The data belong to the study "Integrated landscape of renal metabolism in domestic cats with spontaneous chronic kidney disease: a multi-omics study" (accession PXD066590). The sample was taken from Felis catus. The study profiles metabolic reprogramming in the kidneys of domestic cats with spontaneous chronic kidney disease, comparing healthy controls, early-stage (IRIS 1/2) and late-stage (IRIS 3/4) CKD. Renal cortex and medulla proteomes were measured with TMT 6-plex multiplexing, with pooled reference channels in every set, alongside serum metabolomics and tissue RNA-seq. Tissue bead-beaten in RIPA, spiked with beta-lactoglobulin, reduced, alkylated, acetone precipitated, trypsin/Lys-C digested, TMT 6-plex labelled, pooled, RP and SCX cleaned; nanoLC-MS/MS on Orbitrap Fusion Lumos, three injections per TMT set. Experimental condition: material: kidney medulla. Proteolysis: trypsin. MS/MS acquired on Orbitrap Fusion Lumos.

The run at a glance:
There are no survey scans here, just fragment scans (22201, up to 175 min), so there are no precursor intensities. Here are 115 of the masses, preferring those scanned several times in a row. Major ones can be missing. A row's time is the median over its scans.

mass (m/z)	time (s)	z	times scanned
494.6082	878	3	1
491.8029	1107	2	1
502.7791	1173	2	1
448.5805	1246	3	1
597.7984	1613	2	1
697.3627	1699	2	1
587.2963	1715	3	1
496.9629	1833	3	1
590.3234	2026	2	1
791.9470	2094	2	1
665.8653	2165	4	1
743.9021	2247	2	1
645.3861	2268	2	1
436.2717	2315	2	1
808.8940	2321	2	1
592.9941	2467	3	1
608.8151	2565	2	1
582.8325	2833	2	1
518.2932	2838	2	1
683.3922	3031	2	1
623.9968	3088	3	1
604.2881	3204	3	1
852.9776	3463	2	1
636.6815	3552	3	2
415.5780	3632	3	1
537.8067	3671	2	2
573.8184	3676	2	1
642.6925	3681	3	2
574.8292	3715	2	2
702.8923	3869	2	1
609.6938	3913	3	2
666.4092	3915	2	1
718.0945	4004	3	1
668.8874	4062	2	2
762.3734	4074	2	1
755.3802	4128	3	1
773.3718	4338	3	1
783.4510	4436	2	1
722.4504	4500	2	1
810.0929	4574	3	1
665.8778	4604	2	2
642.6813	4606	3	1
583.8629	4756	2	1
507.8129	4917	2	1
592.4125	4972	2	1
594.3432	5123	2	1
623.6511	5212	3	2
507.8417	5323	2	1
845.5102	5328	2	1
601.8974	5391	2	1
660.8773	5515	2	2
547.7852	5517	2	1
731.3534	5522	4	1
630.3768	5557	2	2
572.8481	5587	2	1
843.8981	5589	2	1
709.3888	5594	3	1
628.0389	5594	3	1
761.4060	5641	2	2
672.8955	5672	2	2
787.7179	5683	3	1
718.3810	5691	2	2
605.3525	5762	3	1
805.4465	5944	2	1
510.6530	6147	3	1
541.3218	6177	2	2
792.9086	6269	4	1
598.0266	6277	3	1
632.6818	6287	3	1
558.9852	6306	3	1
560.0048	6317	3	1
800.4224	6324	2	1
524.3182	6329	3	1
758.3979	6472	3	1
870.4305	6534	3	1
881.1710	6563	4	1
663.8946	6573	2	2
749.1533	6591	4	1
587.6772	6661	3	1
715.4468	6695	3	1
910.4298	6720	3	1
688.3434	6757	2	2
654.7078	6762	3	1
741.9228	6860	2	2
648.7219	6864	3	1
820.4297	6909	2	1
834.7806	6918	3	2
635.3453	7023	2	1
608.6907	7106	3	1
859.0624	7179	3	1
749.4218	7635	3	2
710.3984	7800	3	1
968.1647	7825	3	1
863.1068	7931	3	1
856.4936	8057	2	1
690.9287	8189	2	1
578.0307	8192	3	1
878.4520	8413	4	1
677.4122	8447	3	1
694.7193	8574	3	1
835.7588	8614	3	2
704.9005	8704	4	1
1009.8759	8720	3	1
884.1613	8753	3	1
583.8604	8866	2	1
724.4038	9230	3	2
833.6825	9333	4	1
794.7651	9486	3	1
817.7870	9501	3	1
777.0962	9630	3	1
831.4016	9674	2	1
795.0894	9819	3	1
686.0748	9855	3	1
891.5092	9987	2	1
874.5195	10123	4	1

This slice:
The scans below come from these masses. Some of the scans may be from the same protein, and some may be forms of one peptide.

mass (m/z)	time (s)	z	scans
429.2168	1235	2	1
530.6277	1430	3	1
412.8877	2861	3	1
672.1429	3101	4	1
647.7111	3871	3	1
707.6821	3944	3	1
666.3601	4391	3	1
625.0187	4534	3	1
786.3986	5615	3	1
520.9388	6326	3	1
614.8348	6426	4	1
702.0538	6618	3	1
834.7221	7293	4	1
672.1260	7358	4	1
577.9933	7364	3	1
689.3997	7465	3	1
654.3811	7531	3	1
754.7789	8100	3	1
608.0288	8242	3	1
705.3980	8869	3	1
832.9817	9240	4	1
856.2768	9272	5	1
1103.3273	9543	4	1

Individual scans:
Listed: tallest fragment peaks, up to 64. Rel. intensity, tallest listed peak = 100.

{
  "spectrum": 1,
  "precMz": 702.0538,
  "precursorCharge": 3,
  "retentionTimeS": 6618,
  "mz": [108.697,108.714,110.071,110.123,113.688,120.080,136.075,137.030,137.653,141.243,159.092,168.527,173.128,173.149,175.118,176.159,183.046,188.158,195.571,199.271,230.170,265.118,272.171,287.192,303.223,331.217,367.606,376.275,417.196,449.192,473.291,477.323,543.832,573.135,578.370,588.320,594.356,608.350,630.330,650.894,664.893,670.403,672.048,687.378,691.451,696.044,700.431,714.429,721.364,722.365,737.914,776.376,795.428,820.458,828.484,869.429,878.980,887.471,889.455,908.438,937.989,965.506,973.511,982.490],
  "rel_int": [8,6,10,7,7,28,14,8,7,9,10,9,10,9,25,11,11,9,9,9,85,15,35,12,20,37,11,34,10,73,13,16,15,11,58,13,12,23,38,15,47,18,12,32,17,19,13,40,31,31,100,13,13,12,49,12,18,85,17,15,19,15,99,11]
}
Annotation: 737.914 (y10^2), 887.471 (y13^2), 230.170 (whole tag), 449.192 (y3), 828.484 (b11^2), 664.893 (b8^2), 714.429 (b9^2), 630.330 (b4), 331.217 (b1), 175.118 (y1), 608.350 (b7^2), 303.223 (a1), 696.044 (precursor-H2O^3), 889.455 (y7), 543.832 (b6^2), 795.428 (y11^2), 776.376 (y6)
Top candidate: [TMT6plex]-TPSDVK[TMT6plex]ELVLDNC[Carbamidomethyl]R (99%)

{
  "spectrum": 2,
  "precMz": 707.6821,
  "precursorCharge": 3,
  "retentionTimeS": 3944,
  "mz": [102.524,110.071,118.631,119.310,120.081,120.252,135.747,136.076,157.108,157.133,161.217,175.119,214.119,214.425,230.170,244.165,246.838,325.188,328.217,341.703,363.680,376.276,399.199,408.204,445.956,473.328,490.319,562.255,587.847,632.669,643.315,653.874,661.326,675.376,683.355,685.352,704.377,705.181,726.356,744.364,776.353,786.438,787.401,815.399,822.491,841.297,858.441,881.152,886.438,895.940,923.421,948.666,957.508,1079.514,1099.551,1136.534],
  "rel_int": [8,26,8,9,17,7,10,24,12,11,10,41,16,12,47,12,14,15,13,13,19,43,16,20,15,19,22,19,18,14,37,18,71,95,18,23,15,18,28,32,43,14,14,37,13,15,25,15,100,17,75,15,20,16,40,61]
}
Annotation: no ion series assigned
Top candidate: no peptide assigned

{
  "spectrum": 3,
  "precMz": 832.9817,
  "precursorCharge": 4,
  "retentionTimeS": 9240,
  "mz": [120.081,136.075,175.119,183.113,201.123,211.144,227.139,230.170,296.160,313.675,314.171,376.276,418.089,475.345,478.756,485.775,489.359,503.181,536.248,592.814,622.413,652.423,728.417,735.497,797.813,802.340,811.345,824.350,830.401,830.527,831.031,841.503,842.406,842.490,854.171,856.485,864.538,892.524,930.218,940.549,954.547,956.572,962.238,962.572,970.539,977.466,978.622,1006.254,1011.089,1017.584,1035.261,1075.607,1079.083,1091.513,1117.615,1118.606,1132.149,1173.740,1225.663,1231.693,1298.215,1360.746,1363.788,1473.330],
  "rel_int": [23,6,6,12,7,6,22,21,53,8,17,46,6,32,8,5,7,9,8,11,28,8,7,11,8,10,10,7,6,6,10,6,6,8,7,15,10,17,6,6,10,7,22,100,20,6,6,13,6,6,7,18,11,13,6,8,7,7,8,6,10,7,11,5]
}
Annotation: 296.160 (b3-H2O), 376.276 (y1), 475.345 (y2), 622.413 (y3), 120.081 (imm F), 962.238 (y19^3), 227.139 (b2), 230.170 (whole tag), 314.171 (b3), 735.497 (y4), 831.031 (y10^2 M+1), 864.538 (y5), 1118.606 (b16-NH3^2), 854.171 (y16^3), 1173.740 (y8), 830.527 (y10^2)
Top candidate: [Acetyl]-ALSMPLNGLK[TMT6plex]EEDK[TMT6plex]EPVIELFVK[TMT6plex] (99%)

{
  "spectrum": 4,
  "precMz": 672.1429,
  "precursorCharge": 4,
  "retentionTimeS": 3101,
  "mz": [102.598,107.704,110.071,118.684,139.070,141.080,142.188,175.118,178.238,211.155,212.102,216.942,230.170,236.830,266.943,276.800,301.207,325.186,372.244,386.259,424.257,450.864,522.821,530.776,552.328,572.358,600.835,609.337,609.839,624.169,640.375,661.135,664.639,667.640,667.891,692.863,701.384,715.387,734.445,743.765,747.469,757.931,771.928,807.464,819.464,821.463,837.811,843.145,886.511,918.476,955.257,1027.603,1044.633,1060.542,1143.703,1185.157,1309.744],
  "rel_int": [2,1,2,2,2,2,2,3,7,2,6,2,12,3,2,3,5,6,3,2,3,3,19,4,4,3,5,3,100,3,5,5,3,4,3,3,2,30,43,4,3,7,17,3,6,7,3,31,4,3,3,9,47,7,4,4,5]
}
Annotation: 609.839 (b8^2), 1044.633 (y7), 734.445 (y11^2), 715.387 (b10^2), 522.821 (y7^2), 771.928 (b11^2), 230.170 (whole tag), 1027.603 (y7-NH3), 821.463 (b12^2), 325.186 (PNL internal), 212.102 (PN internal), 301.207 (b1), 600.835 (b8-H2O^2), 667.640 (precursor-H2O^4), 1143.703 (y8), 552.328 (b7^2), 747.469 (y4), 372.244 (b2), 572.358 (y8^2), 667.891 (precursor-NH3^4), 837.811 (b18^3), 175.118 (y1), 424.257 (PNLV internal)
Top candidate: [TMT6plex]-AASGTK[TMT6plex]EDPNLVPSITNK[TMT6plex]R (99%)

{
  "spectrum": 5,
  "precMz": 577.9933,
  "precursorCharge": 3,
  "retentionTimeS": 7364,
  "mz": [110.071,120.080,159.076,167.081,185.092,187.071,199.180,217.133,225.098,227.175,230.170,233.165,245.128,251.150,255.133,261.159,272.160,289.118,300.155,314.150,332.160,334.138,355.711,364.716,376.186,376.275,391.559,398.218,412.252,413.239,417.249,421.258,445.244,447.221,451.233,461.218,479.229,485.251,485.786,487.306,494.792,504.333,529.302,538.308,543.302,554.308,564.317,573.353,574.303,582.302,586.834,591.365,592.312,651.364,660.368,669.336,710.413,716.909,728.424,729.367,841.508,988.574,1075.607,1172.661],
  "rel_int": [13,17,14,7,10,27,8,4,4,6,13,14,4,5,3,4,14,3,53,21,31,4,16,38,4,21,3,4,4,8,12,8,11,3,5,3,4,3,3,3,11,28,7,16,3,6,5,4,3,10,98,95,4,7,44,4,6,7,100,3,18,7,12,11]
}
Annotation: 728.424 (y4), 586.834 (y8^2), 591.365 (y3), 300.155 (b3), 660.368 (y9^2), 364.716 (y4^2), 332.160 (FPS internal), 504.333 (y2), 187.071 (b2), 314.150 (FPS-H2O internal), 376.275 (y1), 841.508 (y5), 120.080 (imm F), 355.711 (y4-H2O^2), 538.308 (y7^2), 272.160 (a3), 233.165 (LF-CO internal), 159.076 (a2), 110.071 (imm H), 230.170 (whole tag), 1075.607 (y7), 494.792 (y6^2), 445.244 (LFPS internal), 1172.661 (y8), 582.302 (PSFIH internal), 185.092 (PS internal), 413.239 (b4), 199.180 (IL-CO internal), 421.258 (y5^2), 716.909 (y10^2), 529.302 (y7-H2O^2), 651.364 (y9-H2O^2), 167.081 (PS-H2O internal), 988.574 (y6), 710.413 (y4-H2O), 227.175 (IL internal), 251.150 (IH internal), 261.159 (LF internal), 479.229 (FPSF internal), 217.133 (FP-CO internal), 245.128 (FP internal), 669.336 (PSFIHS internal), 225.098 (HS internal), 412.252 (y5-H2O^2), 573.353 (y3-H2O), 398.218 (FIH internal), 487.306 (y2-NH3), 485.786 (y6-H2O^2), 485.251 (SFIH internal)
Top candidate: DAILFPSFIHSQK[TMT6plex] (70%) / DALLFPSFIHSQK[TMT6plex] (30%)
The sequence fits with Ile and with Leu.

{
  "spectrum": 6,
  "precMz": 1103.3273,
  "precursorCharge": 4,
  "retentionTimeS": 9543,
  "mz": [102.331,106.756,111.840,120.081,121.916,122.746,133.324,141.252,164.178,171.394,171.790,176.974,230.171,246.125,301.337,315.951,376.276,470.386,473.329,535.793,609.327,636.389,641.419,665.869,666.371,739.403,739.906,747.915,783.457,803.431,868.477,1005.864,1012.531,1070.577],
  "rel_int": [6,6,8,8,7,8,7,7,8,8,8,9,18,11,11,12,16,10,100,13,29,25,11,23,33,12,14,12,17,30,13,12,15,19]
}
Annotation: 473.329 (y2), 666.371 (b10^2 M+1), 803.431 (b12^2), 609.327 (b9^2), 636.389 (y3), 665.869 (b10^2), 1070.577 (b8), 230.171 (whole tag), 783.457 (y4), 376.276 (y1), 1012.531 (y6), 739.906 (b11^2 M+1), 535.793 (b8^2), 739.403 (b11^2), 120.081 (imm F)
Top candidate: [TMT6plex]-RSDAQPSVFLFQPSLDELHTGSASIVC[Carbamidomethyl]ILNDFYPK[TMT6plex] (90%)

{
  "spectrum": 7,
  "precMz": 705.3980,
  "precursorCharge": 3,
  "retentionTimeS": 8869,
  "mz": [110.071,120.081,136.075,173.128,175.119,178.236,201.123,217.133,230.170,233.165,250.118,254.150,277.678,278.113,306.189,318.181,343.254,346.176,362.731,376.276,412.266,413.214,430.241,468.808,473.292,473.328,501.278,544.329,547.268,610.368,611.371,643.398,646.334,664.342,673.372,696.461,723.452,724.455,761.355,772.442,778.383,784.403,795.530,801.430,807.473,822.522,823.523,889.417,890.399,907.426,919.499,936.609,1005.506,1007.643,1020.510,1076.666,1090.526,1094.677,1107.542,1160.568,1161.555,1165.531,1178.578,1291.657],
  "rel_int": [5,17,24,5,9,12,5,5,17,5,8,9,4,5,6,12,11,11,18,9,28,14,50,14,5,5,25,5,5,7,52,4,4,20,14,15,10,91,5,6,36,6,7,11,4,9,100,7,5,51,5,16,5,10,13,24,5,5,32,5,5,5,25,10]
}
Annotation: 823.523 (b6), 724.455 (b5), 611.371 (b4), 907.426 (y8), 430.241 (y4), 778.383 (y7), 1107.542 (y10), 501.278 (y5), 1178.578 (y11), 136.075 (imm Y), 1076.666 (b9-H2O), 664.342 (y6), 230.170 (whole tag), 936.609 (b7), 696.461 (a5), 413.214 (y4-NH3), 1020.510 (y9), 343.254 (b1), 1291.657 (y12), 1007.643 (b8), 175.119 (y1), 250.118 (NY-CO internal), 795.530 (a6), 889.417 (y8-H2O), 201.123 (SL internal), 1161.555 (y11-NH3), 890.399 (y8-NH3), 173.128 (SL-CO internal), 1094.677 (b9), 1160.568 (y11-H2O), 761.355 (y7-NH3), 278.113 (NY internal), 646.334 (y12^2)
Top candidate: [TMT6plex]-LPNGLVIASLENYAPASR (99%)

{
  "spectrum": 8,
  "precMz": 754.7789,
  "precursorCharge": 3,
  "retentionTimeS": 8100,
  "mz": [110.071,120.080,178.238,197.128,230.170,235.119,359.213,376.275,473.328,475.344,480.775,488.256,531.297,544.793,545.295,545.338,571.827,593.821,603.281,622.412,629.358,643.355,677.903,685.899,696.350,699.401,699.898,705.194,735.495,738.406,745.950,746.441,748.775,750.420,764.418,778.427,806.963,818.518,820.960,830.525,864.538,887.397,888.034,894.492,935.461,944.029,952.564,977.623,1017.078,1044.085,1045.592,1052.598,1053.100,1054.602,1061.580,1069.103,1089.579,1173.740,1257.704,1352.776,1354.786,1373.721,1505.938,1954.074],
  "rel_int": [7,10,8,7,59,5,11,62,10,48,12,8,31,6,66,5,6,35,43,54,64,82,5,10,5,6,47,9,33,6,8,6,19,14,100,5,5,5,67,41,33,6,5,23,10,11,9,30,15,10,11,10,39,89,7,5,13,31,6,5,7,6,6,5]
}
Relative to scan 3, this peptide measures about 1066.58 Da lighter. The peaks in common include scan 3's y1, y2, y3, y4, y5, y8 and y10^2.
Annotation: 764.418 (b9^2), 643.355 (b7^2), 820.960 (b10^2), 545.295 (b5^2), 376.275 (y1), 230.170 (whole tag), 622.412 (y3), 475.344 (y2), 699.898 (b8^2), 603.281 (b3), 830.525 (y10^2), 593.821 (b6^2), 864.538 (y5), 735.495 (y4), 1173.740 (y8), 977.623 (y6), 894.492 (b11^2), 748.775 (precursor-H2O^3), 1089.579 (b5), 480.775 (b4^2), 359.213 (b1), 944.029 (b12^2), 120.080 (imm F), 952.564 (y12^2), 488.256 (b2), 1061.580 (a5), 197.128 (PV internal), 888.034 (y11^2)
Top candidate: [TMT6plex]-EEDK[TMT6plex]EPVIELFVK[TMT6plex] (99%)

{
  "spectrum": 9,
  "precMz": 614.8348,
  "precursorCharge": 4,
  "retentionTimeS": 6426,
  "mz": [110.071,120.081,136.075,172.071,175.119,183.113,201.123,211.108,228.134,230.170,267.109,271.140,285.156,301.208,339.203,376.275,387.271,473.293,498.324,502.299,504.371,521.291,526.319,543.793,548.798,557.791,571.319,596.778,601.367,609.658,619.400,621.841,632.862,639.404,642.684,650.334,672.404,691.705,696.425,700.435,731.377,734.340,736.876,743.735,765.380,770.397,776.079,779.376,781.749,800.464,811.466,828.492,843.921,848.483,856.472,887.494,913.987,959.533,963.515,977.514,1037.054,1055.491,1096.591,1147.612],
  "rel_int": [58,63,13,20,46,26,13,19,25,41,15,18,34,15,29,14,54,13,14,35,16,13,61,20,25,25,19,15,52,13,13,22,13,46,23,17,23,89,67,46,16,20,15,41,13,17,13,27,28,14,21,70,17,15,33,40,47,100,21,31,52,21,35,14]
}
Annotation: 959.533 (y8), 691.705 (y15^3), 828.492 (y7), 120.081 (imm F), 110.071 (imm H), 387.271 (y3), 601.367 (y5), 1037.054 (y15^2), 913.987 (y13^2), 700.435 (y6), 175.119 (y1), 230.170 (whole tag), 743.735 (y17^3), 502.299 (y4), 1096.591 (y9), 285.156 (b3), 856.472 (y12^2), 781.749 (y18^3), 228.134 (b2), 548.798 (y9^2), 642.684 (y14^3), 811.466 (y7-NH3), 963.515 (y14^2), 172.071 (NG internal), 571.319 (y12^3), 211.108 (b2-NH3), 271.140 (NGV internal), 731.377 (DK[TMT6plex]EE internal), 267.109 (EH internal), 609.658 (y13^3), 473.293 (DK[TMT6plex] internal)
Top candidate: INGVFVDK[TMT6plex]EEHMQVVDLVR (99%)

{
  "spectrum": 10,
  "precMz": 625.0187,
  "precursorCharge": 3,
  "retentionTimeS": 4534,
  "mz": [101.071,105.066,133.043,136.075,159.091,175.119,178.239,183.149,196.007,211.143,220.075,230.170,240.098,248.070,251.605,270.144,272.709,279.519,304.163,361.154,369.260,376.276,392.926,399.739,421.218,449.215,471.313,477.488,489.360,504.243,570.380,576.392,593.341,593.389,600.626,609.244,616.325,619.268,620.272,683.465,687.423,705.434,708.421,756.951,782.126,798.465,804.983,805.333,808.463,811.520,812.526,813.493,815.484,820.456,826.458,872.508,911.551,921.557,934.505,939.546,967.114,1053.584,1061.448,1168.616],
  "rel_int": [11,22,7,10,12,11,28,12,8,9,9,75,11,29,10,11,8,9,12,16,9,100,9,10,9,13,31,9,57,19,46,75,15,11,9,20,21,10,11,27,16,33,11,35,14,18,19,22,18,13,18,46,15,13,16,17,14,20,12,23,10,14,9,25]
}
Annotation: 376.276 (y1), 576.392 (y3), 230.170 (whole tag), 489.360 (y2), 813.493 (y12^2), 756.951 (y11^2), 705.434 (y4), 248.070 (b2), 1168.616 (b10), 939.546 (b8), 616.325 (b5), 804.983 (y12-NH3^2), 798.465 (a7), 361.154 (b3), 687.423 (y4-H2O), 826.458 (b7), 911.551 (a8), 1053.584 (b9), 820.456 (y5), 934.505 (y6), 183.149 (PL-CO internal), 220.075 (a2), 211.143 (PL internal), 369.260 (LVR internal), 133.043 (imm C(cam))
Top candidate: SC[Carbamidomethyl]LVRPLLNDESLK[TMT6plex] (99%)

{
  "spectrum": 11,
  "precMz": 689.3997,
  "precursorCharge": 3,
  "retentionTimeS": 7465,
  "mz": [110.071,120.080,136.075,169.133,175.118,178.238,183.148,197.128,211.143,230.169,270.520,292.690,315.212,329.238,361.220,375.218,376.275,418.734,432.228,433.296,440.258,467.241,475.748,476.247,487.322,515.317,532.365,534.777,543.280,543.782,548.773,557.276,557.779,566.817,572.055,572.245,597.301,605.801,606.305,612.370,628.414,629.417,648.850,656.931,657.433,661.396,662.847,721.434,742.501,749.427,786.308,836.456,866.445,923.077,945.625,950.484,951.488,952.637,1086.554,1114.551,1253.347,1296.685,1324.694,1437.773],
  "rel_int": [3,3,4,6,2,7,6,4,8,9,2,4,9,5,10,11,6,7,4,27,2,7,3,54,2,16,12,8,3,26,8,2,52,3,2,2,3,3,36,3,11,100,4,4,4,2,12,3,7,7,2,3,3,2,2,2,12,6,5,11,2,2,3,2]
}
Annotation: 629.417 (y4), 476.247 (b6^2), 557.779 (b7^2), 606.305 (b8^2), 433.296 (y2), 515.317 (b2), 532.365 (y3), 662.847 (b9^2), 951.488 (b6), 1114.551 (b7), 375.218 (b4^2), 315.212 (y4^2), 230.169 (whole tag), 548.773 (b7-H2O^2), 211.143 (PL internal), 467.241 (b6-H2O^2), 742.501 (y5), 749.427 (b4), 418.734 (b5^2), 169.133 (PV-CO internal), 952.637 (y7), 183.148 (PL-CO internal), 376.275 (y1), 1086.554 (a7), 329.238 (b1), 136.075 (imm Y), 197.128 (PV internal), 110.071 (imm H), 721.434 (a4), 612.370 (b3), 597.301 (b8-H2O^2), 1324.694 (b9), 836.456 (b5), 1296.685 (a9), 1437.773 (b10), 487.322 (a2)
Top candidate: [TMT6plex]-VWPHSDYPLIPVGK[TMT6plex] (99%)

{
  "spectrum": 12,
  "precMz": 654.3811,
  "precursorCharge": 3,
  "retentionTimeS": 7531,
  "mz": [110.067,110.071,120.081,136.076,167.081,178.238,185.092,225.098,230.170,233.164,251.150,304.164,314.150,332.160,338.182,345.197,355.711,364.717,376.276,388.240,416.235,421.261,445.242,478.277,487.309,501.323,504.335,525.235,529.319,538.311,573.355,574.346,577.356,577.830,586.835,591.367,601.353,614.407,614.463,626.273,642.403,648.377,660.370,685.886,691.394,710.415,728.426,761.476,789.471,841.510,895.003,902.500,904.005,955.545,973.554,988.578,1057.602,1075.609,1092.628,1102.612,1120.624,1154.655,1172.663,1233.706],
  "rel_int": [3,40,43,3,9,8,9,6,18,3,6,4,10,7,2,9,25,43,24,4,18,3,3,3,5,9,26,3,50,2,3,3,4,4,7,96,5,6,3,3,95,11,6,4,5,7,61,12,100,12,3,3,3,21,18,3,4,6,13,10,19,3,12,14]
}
Annotation: 789.471 (b5), 591.367 (y3), 642.403 (b4), 728.426 (y4), 529.319 (b3), 364.717 (y4^2), 120.081 (imm F), 110.071 (imm H), 504.335 (y2), 355.711 (y4-H2O^2), 376.276 (y1), 955.545 (b7-H2O), 1120.624 (b8), 973.554 (b7), 230.170 (whole tag), 416.235 (b2), 1233.706 (b9), 1092.628 (a8), 841.510 (y5), 761.476 (a5), 1172.663 (y8), 648.377 (precursor-H2O^3), 1102.612 (b8-H2O), 314.150 (FPS-H2O internal), 167.081 (PS-H2O internal), 345.197 (b1), 501.323 (a3), 185.092 (PS internal), 332.160 (FPS internal), 710.415 (y4-H2O), 586.835 (y8^2), 251.150 (IH internal), 225.098 (HS internal), 614.407 (a4), 660.370 (y9^2), 1075.609 (y7), 487.309 (y2-NH3), 577.830 (y8-H2O^2), 388.240 (a2), 1057.602 (y7-H2O), 685.886 (b10^2), 478.277 (y10^3), 445.242 (LFPS internal), 573.355 (y3-H2O), 574.346 (y3-NH3), 1154.655 (y8-H2O), 421.261 (y5^2), 988.578 (y6), 538.311 (y7^2), 338.182 (IHS internal)
Top candidate: [TMT6plex]-DALLFPSFIHSQK[TMT6plex] (50%) / [TMT6plex]-DAILFPSFIHSQK[TMT6plex] (50%)
The sequence fits with Ile and with Leu.

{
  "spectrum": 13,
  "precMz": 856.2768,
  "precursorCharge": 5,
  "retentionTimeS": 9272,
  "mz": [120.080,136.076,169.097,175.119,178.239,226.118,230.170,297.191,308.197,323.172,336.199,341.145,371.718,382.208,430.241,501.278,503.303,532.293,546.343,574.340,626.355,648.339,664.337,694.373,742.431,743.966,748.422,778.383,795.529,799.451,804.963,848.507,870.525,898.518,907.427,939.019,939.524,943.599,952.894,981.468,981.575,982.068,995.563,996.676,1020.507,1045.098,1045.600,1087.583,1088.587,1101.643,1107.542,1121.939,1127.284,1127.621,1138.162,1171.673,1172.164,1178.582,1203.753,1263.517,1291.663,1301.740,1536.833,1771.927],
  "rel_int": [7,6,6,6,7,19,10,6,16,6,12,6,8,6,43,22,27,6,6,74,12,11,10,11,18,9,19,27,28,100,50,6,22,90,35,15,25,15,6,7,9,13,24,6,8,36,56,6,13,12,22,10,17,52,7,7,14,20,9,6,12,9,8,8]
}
Relative to scan 7, the neutral mass is about 2163.18 Da heavier. The peaks in common include scan 7's y5, y6, y7, y8, y9, y10, y11 and y12.
Annotation: 799.451 (b7), 898.518 (b8), 574.340 (b4), 1127.621 (y29^3 M+1), 430.241 (y4), 907.427 (y8), 778.383 (y7), 503.303 (b3), 995.563 (b9), 501.278 (y5), 1107.542 (y10), 870.525 (a8), 1178.582 (y11), 226.118 (PQ internal), 742.431 (b6), 1127.284 (y29^3), 308.197 (PPL internal), 1172.164 (y20^2), 1291.663 (y12), 648.339 (PPLPQD internal), 230.170 (whole tag), 664.337 (y6), 1536.833 (y26^2), 1771.927 (y17), 1020.507 (y9), 120.080 (imm F), 136.076 (imm Y), 175.119 (y1), 169.097 (AP internal), 341.145 (PQD internal), 546.343 (a4), 382.208 (LPNG internal)
Top candidate: [TMT6plex]-TTAAPAGVPPLPQDLEFTK[TMT6plex]LPNGLVIASLENYAPASR (99%)

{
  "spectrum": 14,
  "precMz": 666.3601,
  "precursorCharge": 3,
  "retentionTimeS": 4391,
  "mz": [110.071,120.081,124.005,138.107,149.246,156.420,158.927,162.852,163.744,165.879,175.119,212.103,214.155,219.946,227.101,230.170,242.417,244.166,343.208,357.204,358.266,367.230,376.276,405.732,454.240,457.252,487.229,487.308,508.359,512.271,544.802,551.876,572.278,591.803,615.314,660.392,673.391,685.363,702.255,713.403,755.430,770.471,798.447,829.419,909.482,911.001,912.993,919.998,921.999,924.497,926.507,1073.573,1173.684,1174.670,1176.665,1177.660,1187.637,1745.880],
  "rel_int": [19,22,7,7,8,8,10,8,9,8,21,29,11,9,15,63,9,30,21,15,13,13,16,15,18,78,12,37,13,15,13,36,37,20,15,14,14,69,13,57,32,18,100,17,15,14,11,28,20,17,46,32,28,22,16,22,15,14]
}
Annotation: 798.447 (y7), 457.252 (y4), 685.363 (y6), 230.170 (whole tag), 713.403 (b4), 926.507 (y8), 487.308 (b2), 572.278 (y5), 1073.573 (y9), 212.103 (PN internal), 120.081 (imm F), 343.208 (y3), 175.119 (y1), 591.803 (b8-NH3^2), 454.240 (b6-NH3^2), 924.497 (b6), 909.482 (y8-NH3), 227.101 (EP internal), 357.204 (b4^2), 405.732 (b5^2), 487.229 (PNFQ internal)
Top candidate: K[TMT6plex]EPEPNFQLLDNPAR (98%)

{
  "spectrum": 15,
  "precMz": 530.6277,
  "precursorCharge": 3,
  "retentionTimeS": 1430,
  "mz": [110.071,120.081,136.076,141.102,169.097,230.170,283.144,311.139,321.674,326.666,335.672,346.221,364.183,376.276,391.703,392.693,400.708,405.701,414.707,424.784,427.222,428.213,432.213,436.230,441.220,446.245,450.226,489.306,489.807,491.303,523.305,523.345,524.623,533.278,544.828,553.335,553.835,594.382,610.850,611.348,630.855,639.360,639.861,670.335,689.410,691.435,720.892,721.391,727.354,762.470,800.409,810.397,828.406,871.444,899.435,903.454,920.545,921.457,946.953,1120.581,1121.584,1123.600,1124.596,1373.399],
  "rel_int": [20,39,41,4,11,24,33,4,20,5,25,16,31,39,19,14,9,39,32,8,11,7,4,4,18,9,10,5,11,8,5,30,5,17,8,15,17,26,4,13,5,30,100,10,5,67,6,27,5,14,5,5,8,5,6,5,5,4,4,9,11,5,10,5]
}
Annotation: 691.435 (y4), 376.276 (y1), 120.081 (imm F), 405.701 (b6-H2O^2), 414.707 (b6^2), 364.183 (b5^2), 523.345 (y2), 594.382 (y3), 335.672 (b4^2), 230.170 (whole tag), 110.071 (imm H), 441.220 (b7-H2O^2), 533.278 (b3), 346.221 (y4^2), 762.470 (y5), 169.097 (AP internal), 670.335 (b4), 450.226 (b7^2), 446.245 (b2), 828.406 (b6), 899.435 (b7), 727.354 (b5), 326.666 (b4-H2O^2), 800.409 (a6), 524.623 (precursor-H2O^3), 871.444 (a7), 810.397 (b6-H2O), 920.545 (y7), 141.102 (AP-CO internal)
Top candidate: [TMT6plex]-SESHGTAPAFK[TMT6plex] (99%)

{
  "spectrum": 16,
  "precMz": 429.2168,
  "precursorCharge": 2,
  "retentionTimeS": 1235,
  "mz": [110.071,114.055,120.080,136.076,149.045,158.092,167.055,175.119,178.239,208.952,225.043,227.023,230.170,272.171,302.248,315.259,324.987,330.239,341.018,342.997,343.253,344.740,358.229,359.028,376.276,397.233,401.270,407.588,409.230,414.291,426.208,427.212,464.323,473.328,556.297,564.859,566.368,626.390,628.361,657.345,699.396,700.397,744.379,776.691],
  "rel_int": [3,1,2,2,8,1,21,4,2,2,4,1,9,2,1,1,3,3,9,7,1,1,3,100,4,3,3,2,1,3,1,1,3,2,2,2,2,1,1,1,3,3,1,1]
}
Annotation: 175.119 (y1), 110.071 (imm H), 120.080 (imm F), 272.171 (y2), 556.297 (y4), 744.379 (y6), 409.230 (y3), 158.092 (y1-NH3), 114.055 (b1), 657.345 (y5)
Top candidate: [Acetyl]-ASTFHPR (90%)

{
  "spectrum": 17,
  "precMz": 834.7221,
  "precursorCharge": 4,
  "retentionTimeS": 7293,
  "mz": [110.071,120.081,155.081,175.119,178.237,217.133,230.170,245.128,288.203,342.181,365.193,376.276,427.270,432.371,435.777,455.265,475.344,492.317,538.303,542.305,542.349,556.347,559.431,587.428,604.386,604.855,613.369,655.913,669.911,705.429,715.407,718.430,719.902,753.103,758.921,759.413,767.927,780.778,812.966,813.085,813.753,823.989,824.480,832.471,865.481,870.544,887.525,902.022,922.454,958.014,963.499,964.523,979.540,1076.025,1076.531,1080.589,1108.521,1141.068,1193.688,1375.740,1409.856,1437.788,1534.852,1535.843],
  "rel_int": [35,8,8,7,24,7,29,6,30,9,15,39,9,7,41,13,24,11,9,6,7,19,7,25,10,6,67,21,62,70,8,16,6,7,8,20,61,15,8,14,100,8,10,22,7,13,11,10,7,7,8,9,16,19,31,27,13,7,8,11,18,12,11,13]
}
Annotation: 705.429 (b9^2), 613.369 (b7^2), 669.911 (b8^2), 767.927 (y11^2), 435.777 (b4^2), 376.276 (y1), 110.071 (imm H), 230.170 (whole tag), 1080.589 (y7), 587.428 (b1), 475.344 (y2), 832.471 (y5), 759.413 (y11-NH3^2), 556.347 (b6^2), 1409.856 (b9), 979.540 (y6), 718.430 (y4), 870.544 (b4), 455.265 (PPFI internal), 1535.843 (y11 M+1), 1437.788 (y10), 492.317 (b5^2), 1534.852 (y11), 824.480 (b12-NH3^2), 604.386 (y3), 342.181 (PPF internal), 758.921 (y11-H2O^2), 155.081 (PG internal), 120.081 (imm F), 823.989 (b12-H2O^2), 559.431 (a1), 217.133 (PF-CO internal), 604.855 (b7-NH3^2), 245.128 (PF internal)
Top candidate: [TMT6plex]-K[TMT6plex]PADLQNLAPGTHPPFITFNNEVK[TMT6plex] (99%)

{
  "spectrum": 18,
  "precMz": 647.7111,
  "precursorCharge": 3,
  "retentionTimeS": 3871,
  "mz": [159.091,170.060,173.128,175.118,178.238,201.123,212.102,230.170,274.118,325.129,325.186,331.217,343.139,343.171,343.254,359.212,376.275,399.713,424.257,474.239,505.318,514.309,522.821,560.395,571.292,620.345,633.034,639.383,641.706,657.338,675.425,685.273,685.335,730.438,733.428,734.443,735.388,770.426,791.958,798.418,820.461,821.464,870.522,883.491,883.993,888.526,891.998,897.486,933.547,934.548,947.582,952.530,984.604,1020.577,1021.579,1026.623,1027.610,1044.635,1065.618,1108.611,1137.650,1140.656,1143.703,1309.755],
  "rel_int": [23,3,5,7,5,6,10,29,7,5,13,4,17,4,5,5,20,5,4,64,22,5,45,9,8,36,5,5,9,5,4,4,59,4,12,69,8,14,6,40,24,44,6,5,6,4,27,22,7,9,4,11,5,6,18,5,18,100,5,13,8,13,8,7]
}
Against scan 4, the neutral mass is about 744.43 Da lighter. The peaks in common include that scan's y1, y7, y7^2, y8 and y11^2.
Annotation: 1044.635 (y7), 734.443 (y11^2), 474.239 (b2), 685.335 (b4), 522.821 (y7^2), 798.418 (b5), 230.170 (whole tag), 897.486 (b6), 1027.610 (y7-NH3), 770.426 (a5), 325.186 (PNL internal), 212.102 (PN internal), 641.706 (precursor-H2O^3), 571.292 (b3), 1143.703 (y8), 175.118 (y1), 791.958 (y12^2), 870.522 (PSITNK[TMT6plex] internal), 201.123 (SI internal), 657.338 (a4), 1026.623 (y7-H2O), 359.212 (b1), 173.128 (SI-CO internal), 514.309 (y7-NH3^2), 947.582 (y6), 331.217 (a1), 730.438 (y4-NH3), 424.257 (PNLV internal)
Top candidate: [TMT6plex]-EDPNLVPSITNK[TMT6plex]R (99%)

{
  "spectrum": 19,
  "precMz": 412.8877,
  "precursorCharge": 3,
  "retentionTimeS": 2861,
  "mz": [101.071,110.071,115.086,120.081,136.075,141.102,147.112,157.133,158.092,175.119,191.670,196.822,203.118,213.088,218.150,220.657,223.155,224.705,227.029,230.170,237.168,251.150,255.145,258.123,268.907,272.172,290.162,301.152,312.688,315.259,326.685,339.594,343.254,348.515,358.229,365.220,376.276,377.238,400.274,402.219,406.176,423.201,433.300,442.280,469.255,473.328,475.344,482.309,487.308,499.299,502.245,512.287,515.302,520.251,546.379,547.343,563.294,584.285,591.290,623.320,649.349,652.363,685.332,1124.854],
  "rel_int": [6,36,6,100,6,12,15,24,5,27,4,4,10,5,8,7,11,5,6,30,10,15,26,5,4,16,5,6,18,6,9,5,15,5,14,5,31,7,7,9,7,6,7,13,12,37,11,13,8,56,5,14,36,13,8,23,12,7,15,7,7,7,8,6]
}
Annotation: 120.081 (imm F), 499.299 (y5), 110.071 (imm H), 175.119 (y1), 255.145 (y2-NH3), 272.172 (y2), 251.150 (b2), 591.290 (b6), 520.251 (b5), 442.280 (y4), 563.294 (a6), 223.155 (a2), 203.118 (b4^2), 158.092 (y1-NH3), 502.245 (b5-H2O), 290.162 (b3-H2O)
Top candidate: HLGPDAFGGLPR (99%)

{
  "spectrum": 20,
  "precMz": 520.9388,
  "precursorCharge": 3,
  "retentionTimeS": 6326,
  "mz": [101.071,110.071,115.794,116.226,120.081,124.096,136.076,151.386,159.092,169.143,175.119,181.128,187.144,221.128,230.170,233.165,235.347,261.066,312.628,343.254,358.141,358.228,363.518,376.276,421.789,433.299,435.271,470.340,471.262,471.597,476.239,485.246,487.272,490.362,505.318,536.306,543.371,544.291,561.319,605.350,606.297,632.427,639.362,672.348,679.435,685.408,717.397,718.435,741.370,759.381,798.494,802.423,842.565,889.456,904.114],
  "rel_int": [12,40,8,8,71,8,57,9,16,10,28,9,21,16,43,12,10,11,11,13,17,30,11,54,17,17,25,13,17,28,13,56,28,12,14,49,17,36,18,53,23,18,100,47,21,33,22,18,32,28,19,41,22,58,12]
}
Annotation: 639.362 (y5), 120.081 (imm F), 889.456 (y7), 136.076 (imm Y), 672.348 (b4), 230.170 (whole tag), 802.423 (y6), 544.291 (b3), 741.370 (b5-H2O), 358.228 (b1), 175.119 (y1), 759.381 (b5), 487.272 (b2), 435.271 (y3), 101.071 (imm Q)
Top candidate: [TMT6plex]-QEGQSYGFFLR (99%)

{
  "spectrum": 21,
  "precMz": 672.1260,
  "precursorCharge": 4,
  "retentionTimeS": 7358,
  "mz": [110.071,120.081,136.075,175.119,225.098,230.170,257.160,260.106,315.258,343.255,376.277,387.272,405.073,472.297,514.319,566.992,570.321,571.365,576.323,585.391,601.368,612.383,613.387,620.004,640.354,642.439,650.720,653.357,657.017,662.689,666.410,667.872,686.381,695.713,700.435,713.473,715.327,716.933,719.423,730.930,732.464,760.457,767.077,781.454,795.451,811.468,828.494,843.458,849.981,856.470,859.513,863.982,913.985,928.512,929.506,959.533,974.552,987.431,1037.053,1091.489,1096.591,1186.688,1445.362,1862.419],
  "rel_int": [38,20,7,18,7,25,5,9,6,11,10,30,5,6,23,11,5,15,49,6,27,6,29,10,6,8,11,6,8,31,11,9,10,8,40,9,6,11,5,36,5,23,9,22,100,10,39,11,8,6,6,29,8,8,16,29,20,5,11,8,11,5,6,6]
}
Compared with scan 9, the neutral mass is about 229.16 Da heavier. Recurring here: scan 9's y5, y6, y7, y8, y9, y12^2, y13^2 and y15^2. Shifted by that mass: scan 9's b3 to 514.319.
Annotation: 795.451 (b10^2), 576.323 (b11^3), 700.435 (y6), 828.494 (y7), 110.071 (imm H), 730.930 (b9^2), 662.689 (b13^3), 387.272 (y3), 959.533 (y8), 613.387 (b4), 863.982 (b11^2), 601.368 (y5), 230.170 (whole tag), 514.319 (b3), 760.457 (b5), 120.081 (imm F), 974.552 (b7), 175.119 (y1), 929.506 (b12^2), 343.255 (b1), 666.410 (b8^2), 1037.053 (y15^2), 1096.591 (y9), 620.004 (b12^3), 811.468 (y7-NH3), 260.106 (MQ internal), 767.077 (b16^3), 667.872 (precursor-NH3^4), 695.713 (b14^3), 913.985 (y13^2), 585.391 (a4), 856.470 (y12^2), 315.258 (a1), 732.464 (a5), 257.160 (y2-NH3)
Top candidate: [TMT6plex]-INGVFVDK[TMT6plex]EEHMQVVDLVR (99%)

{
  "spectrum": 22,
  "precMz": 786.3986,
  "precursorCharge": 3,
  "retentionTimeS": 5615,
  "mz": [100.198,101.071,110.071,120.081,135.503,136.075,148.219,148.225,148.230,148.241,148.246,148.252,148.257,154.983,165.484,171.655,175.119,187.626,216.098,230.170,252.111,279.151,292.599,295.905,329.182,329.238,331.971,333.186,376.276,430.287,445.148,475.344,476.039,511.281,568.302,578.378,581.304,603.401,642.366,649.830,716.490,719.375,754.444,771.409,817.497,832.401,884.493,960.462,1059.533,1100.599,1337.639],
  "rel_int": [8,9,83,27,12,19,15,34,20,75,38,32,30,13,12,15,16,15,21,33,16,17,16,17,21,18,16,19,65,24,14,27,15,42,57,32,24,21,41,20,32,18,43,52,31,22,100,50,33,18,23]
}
Annotation: 884.493 (b6), 110.071 (imm H), 568.302 (b8^2), 771.409 (b5), 960.462 (y8), 511.281 (b7^2), 642.366 (b4), 1059.533 (y9), 230.170 (whole tag), 120.081 (imm F), 430.287 (b2), 581.304 (y5), 832.401 (y7), 649.830 (b9^2), 333.186 (y3), 136.075 (imm Y), 329.238 (b1), 175.119 (y1), 252.111 (HN internal), 101.071 (imm Q)
Top candidate: [TMT6plex]-VTPDELHNYVQNHFTSAR (99%)

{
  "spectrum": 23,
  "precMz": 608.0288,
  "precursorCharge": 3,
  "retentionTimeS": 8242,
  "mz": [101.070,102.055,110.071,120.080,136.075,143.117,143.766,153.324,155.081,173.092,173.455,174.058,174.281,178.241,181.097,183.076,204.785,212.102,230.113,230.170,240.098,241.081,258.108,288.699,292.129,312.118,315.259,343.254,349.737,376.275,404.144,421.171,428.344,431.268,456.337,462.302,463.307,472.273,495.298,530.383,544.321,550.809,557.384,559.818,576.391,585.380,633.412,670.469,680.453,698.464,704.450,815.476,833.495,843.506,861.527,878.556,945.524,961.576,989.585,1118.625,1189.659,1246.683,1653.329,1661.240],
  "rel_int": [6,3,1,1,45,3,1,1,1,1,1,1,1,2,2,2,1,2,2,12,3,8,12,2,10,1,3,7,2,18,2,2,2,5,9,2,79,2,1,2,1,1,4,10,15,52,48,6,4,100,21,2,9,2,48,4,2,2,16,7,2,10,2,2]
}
Annotation: 698.464 (b4), 463.307 (y2), 585.380 (b3), 861.527 (b5), 633.412 (y4), 136.075 (imm Y), 704.450 (y5), 376.275 (y1), 989.585 (b6), 576.391 (y3), 230.170 (whole tag), 258.108 (QE internal), 292.129 (YQ internal), 1246.683 (b9), 456.337 (b2), 833.495 (y6), 1118.625 (b7), 343.254 (b1), 670.469 (a4), 101.070 (imm Q), 557.384 (a3), 680.453 (b4-H2O), 240.098 (QE-H2O internal), 102.055 (imm E), 315.259 (a1), 1189.659 (b8), 288.699 (y3^2), 428.344 (a2), 472.273 (y7-H2O^2), 230.113 (QE-CO internal), 815.476 (y6-H2O), 421.171 (YQE internal)
Top candidate: [TMT6plex]-LIELYQEAGISK[TMT6plex] (99%)

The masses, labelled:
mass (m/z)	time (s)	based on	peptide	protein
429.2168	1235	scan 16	[Acetyl]-ASTFHPR	PDZK1
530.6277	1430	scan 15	[TMT6plex]-SESHGTAPAFK[TMT6plex]	MYLK
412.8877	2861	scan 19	HLGPDAFGGLPR	CPN2
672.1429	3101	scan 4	[TMT6plex]-AASGTK[TMT6plex]EDPNLVPSITNK[TMT6plex]R	COX5B
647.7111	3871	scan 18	[TMT6plex]-EDPNLVPSITNK[TMT6plex]R	COX5B
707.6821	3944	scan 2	unassigned	-
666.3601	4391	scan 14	K[TMT6plex]EPEPNFQLLDNPAR	PSMD1
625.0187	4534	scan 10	SC[Carbamidomethyl]LVRPLLNDESLK[TMT6plex]	ALDH3A1
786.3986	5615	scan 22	[TMT6plex]-VTPDELHNYVQNHFTSAR	UQCRC2
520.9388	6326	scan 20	[TMT6plex]-QEGQSYGFFLR	PDZK1
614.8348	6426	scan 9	INGVFVDK[TMT6plex]EEHMQVVDLVR	PDZK1
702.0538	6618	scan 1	[TMT6plex]-TPSDVK[TMT6plex]ELVLDNC[Carbamidomethyl]R	ANP32A
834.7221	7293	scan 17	[TMT6plex]-K[TMT6plex]PADLQNLAPGTHPPFITFNNEVK[TMT6plex]	CLIC4
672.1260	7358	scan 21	[TMT6plex]-INGVFVDK[TMT6plex]EEHMQVVDLVR	PDZK1
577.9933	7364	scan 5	DAILFPSFIHSQK[TMT6plex] (I or L uncertain)	CAT
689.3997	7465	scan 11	[TMT6plex]-VWPHSDYPLIPVGK[TMT6plex]	CAT
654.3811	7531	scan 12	[TMT6plex]-DALLFPSFIHSQK[TMT6plex] (I or L uncertain)	CAT
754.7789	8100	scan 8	[TMT6plex]-EEDK[TMT6plex]EPVIELFVK[TMT6plex]	CLIC4
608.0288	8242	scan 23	[TMT6plex]-LIELYQEAGISK[TMT6plex]	TALDO1
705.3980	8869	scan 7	[TMT6plex]-LPNGLVIASLENYAPASR	UQCRC2
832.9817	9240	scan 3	[Acetyl]-ALSMPLNGLK[TMT6plex]EEDK[TMT6plex]EPVIELFVK[TMT6plex]	CLIC4
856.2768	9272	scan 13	[TMT6plex]-TTAAPAGVPPLPQDLEFTK[TMT6plex]LPNGLVIASLENYAPASR	UQCRC2
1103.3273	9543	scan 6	[TMT6plex]-RSDAQPSVFLFQPSLDELHTGSASIVC[Carbamidomethyl]ILNDFYPK[TMT6plex]	Ig kappa chain (A0A291NH05)

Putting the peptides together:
- Scans 3, 8 and 17: 3 peptides of Chloride intracellular channel protein (CLIC4, A0ABI8AD37). These scans cover residues 2-24 and 62-85 of its 253 residues.
- Scans 4 and 18: 2 peptides of Cytochrome c oxidase subunit 5B, mitochondrial (COX5B, A0ABI7XDT4). These scans cover residues 69-87 of its 129 residues.
- Scans 5, 11 and 12: 3 peptides of Catalase (CAT, A0ABI7Z787). These scans cover residues 207-219 and 352-365 of its 577 residues.
- Scans 7, 13 and 22: 3 peptides of Ubiquinol-cytochrome c reductase core protein 2 (UQCRC2, A0ABI7YQ76). These scans cover residues 24-60 and 200-217 of its 453 residues.
- Scans 9, 16, 20 and 21: 3 peptides of PDZ domain-containing protein (PDZK1, A0ABI7ZKX1). These scans cover residues 77-83, 90-100 and 133-151 of its 592 residues.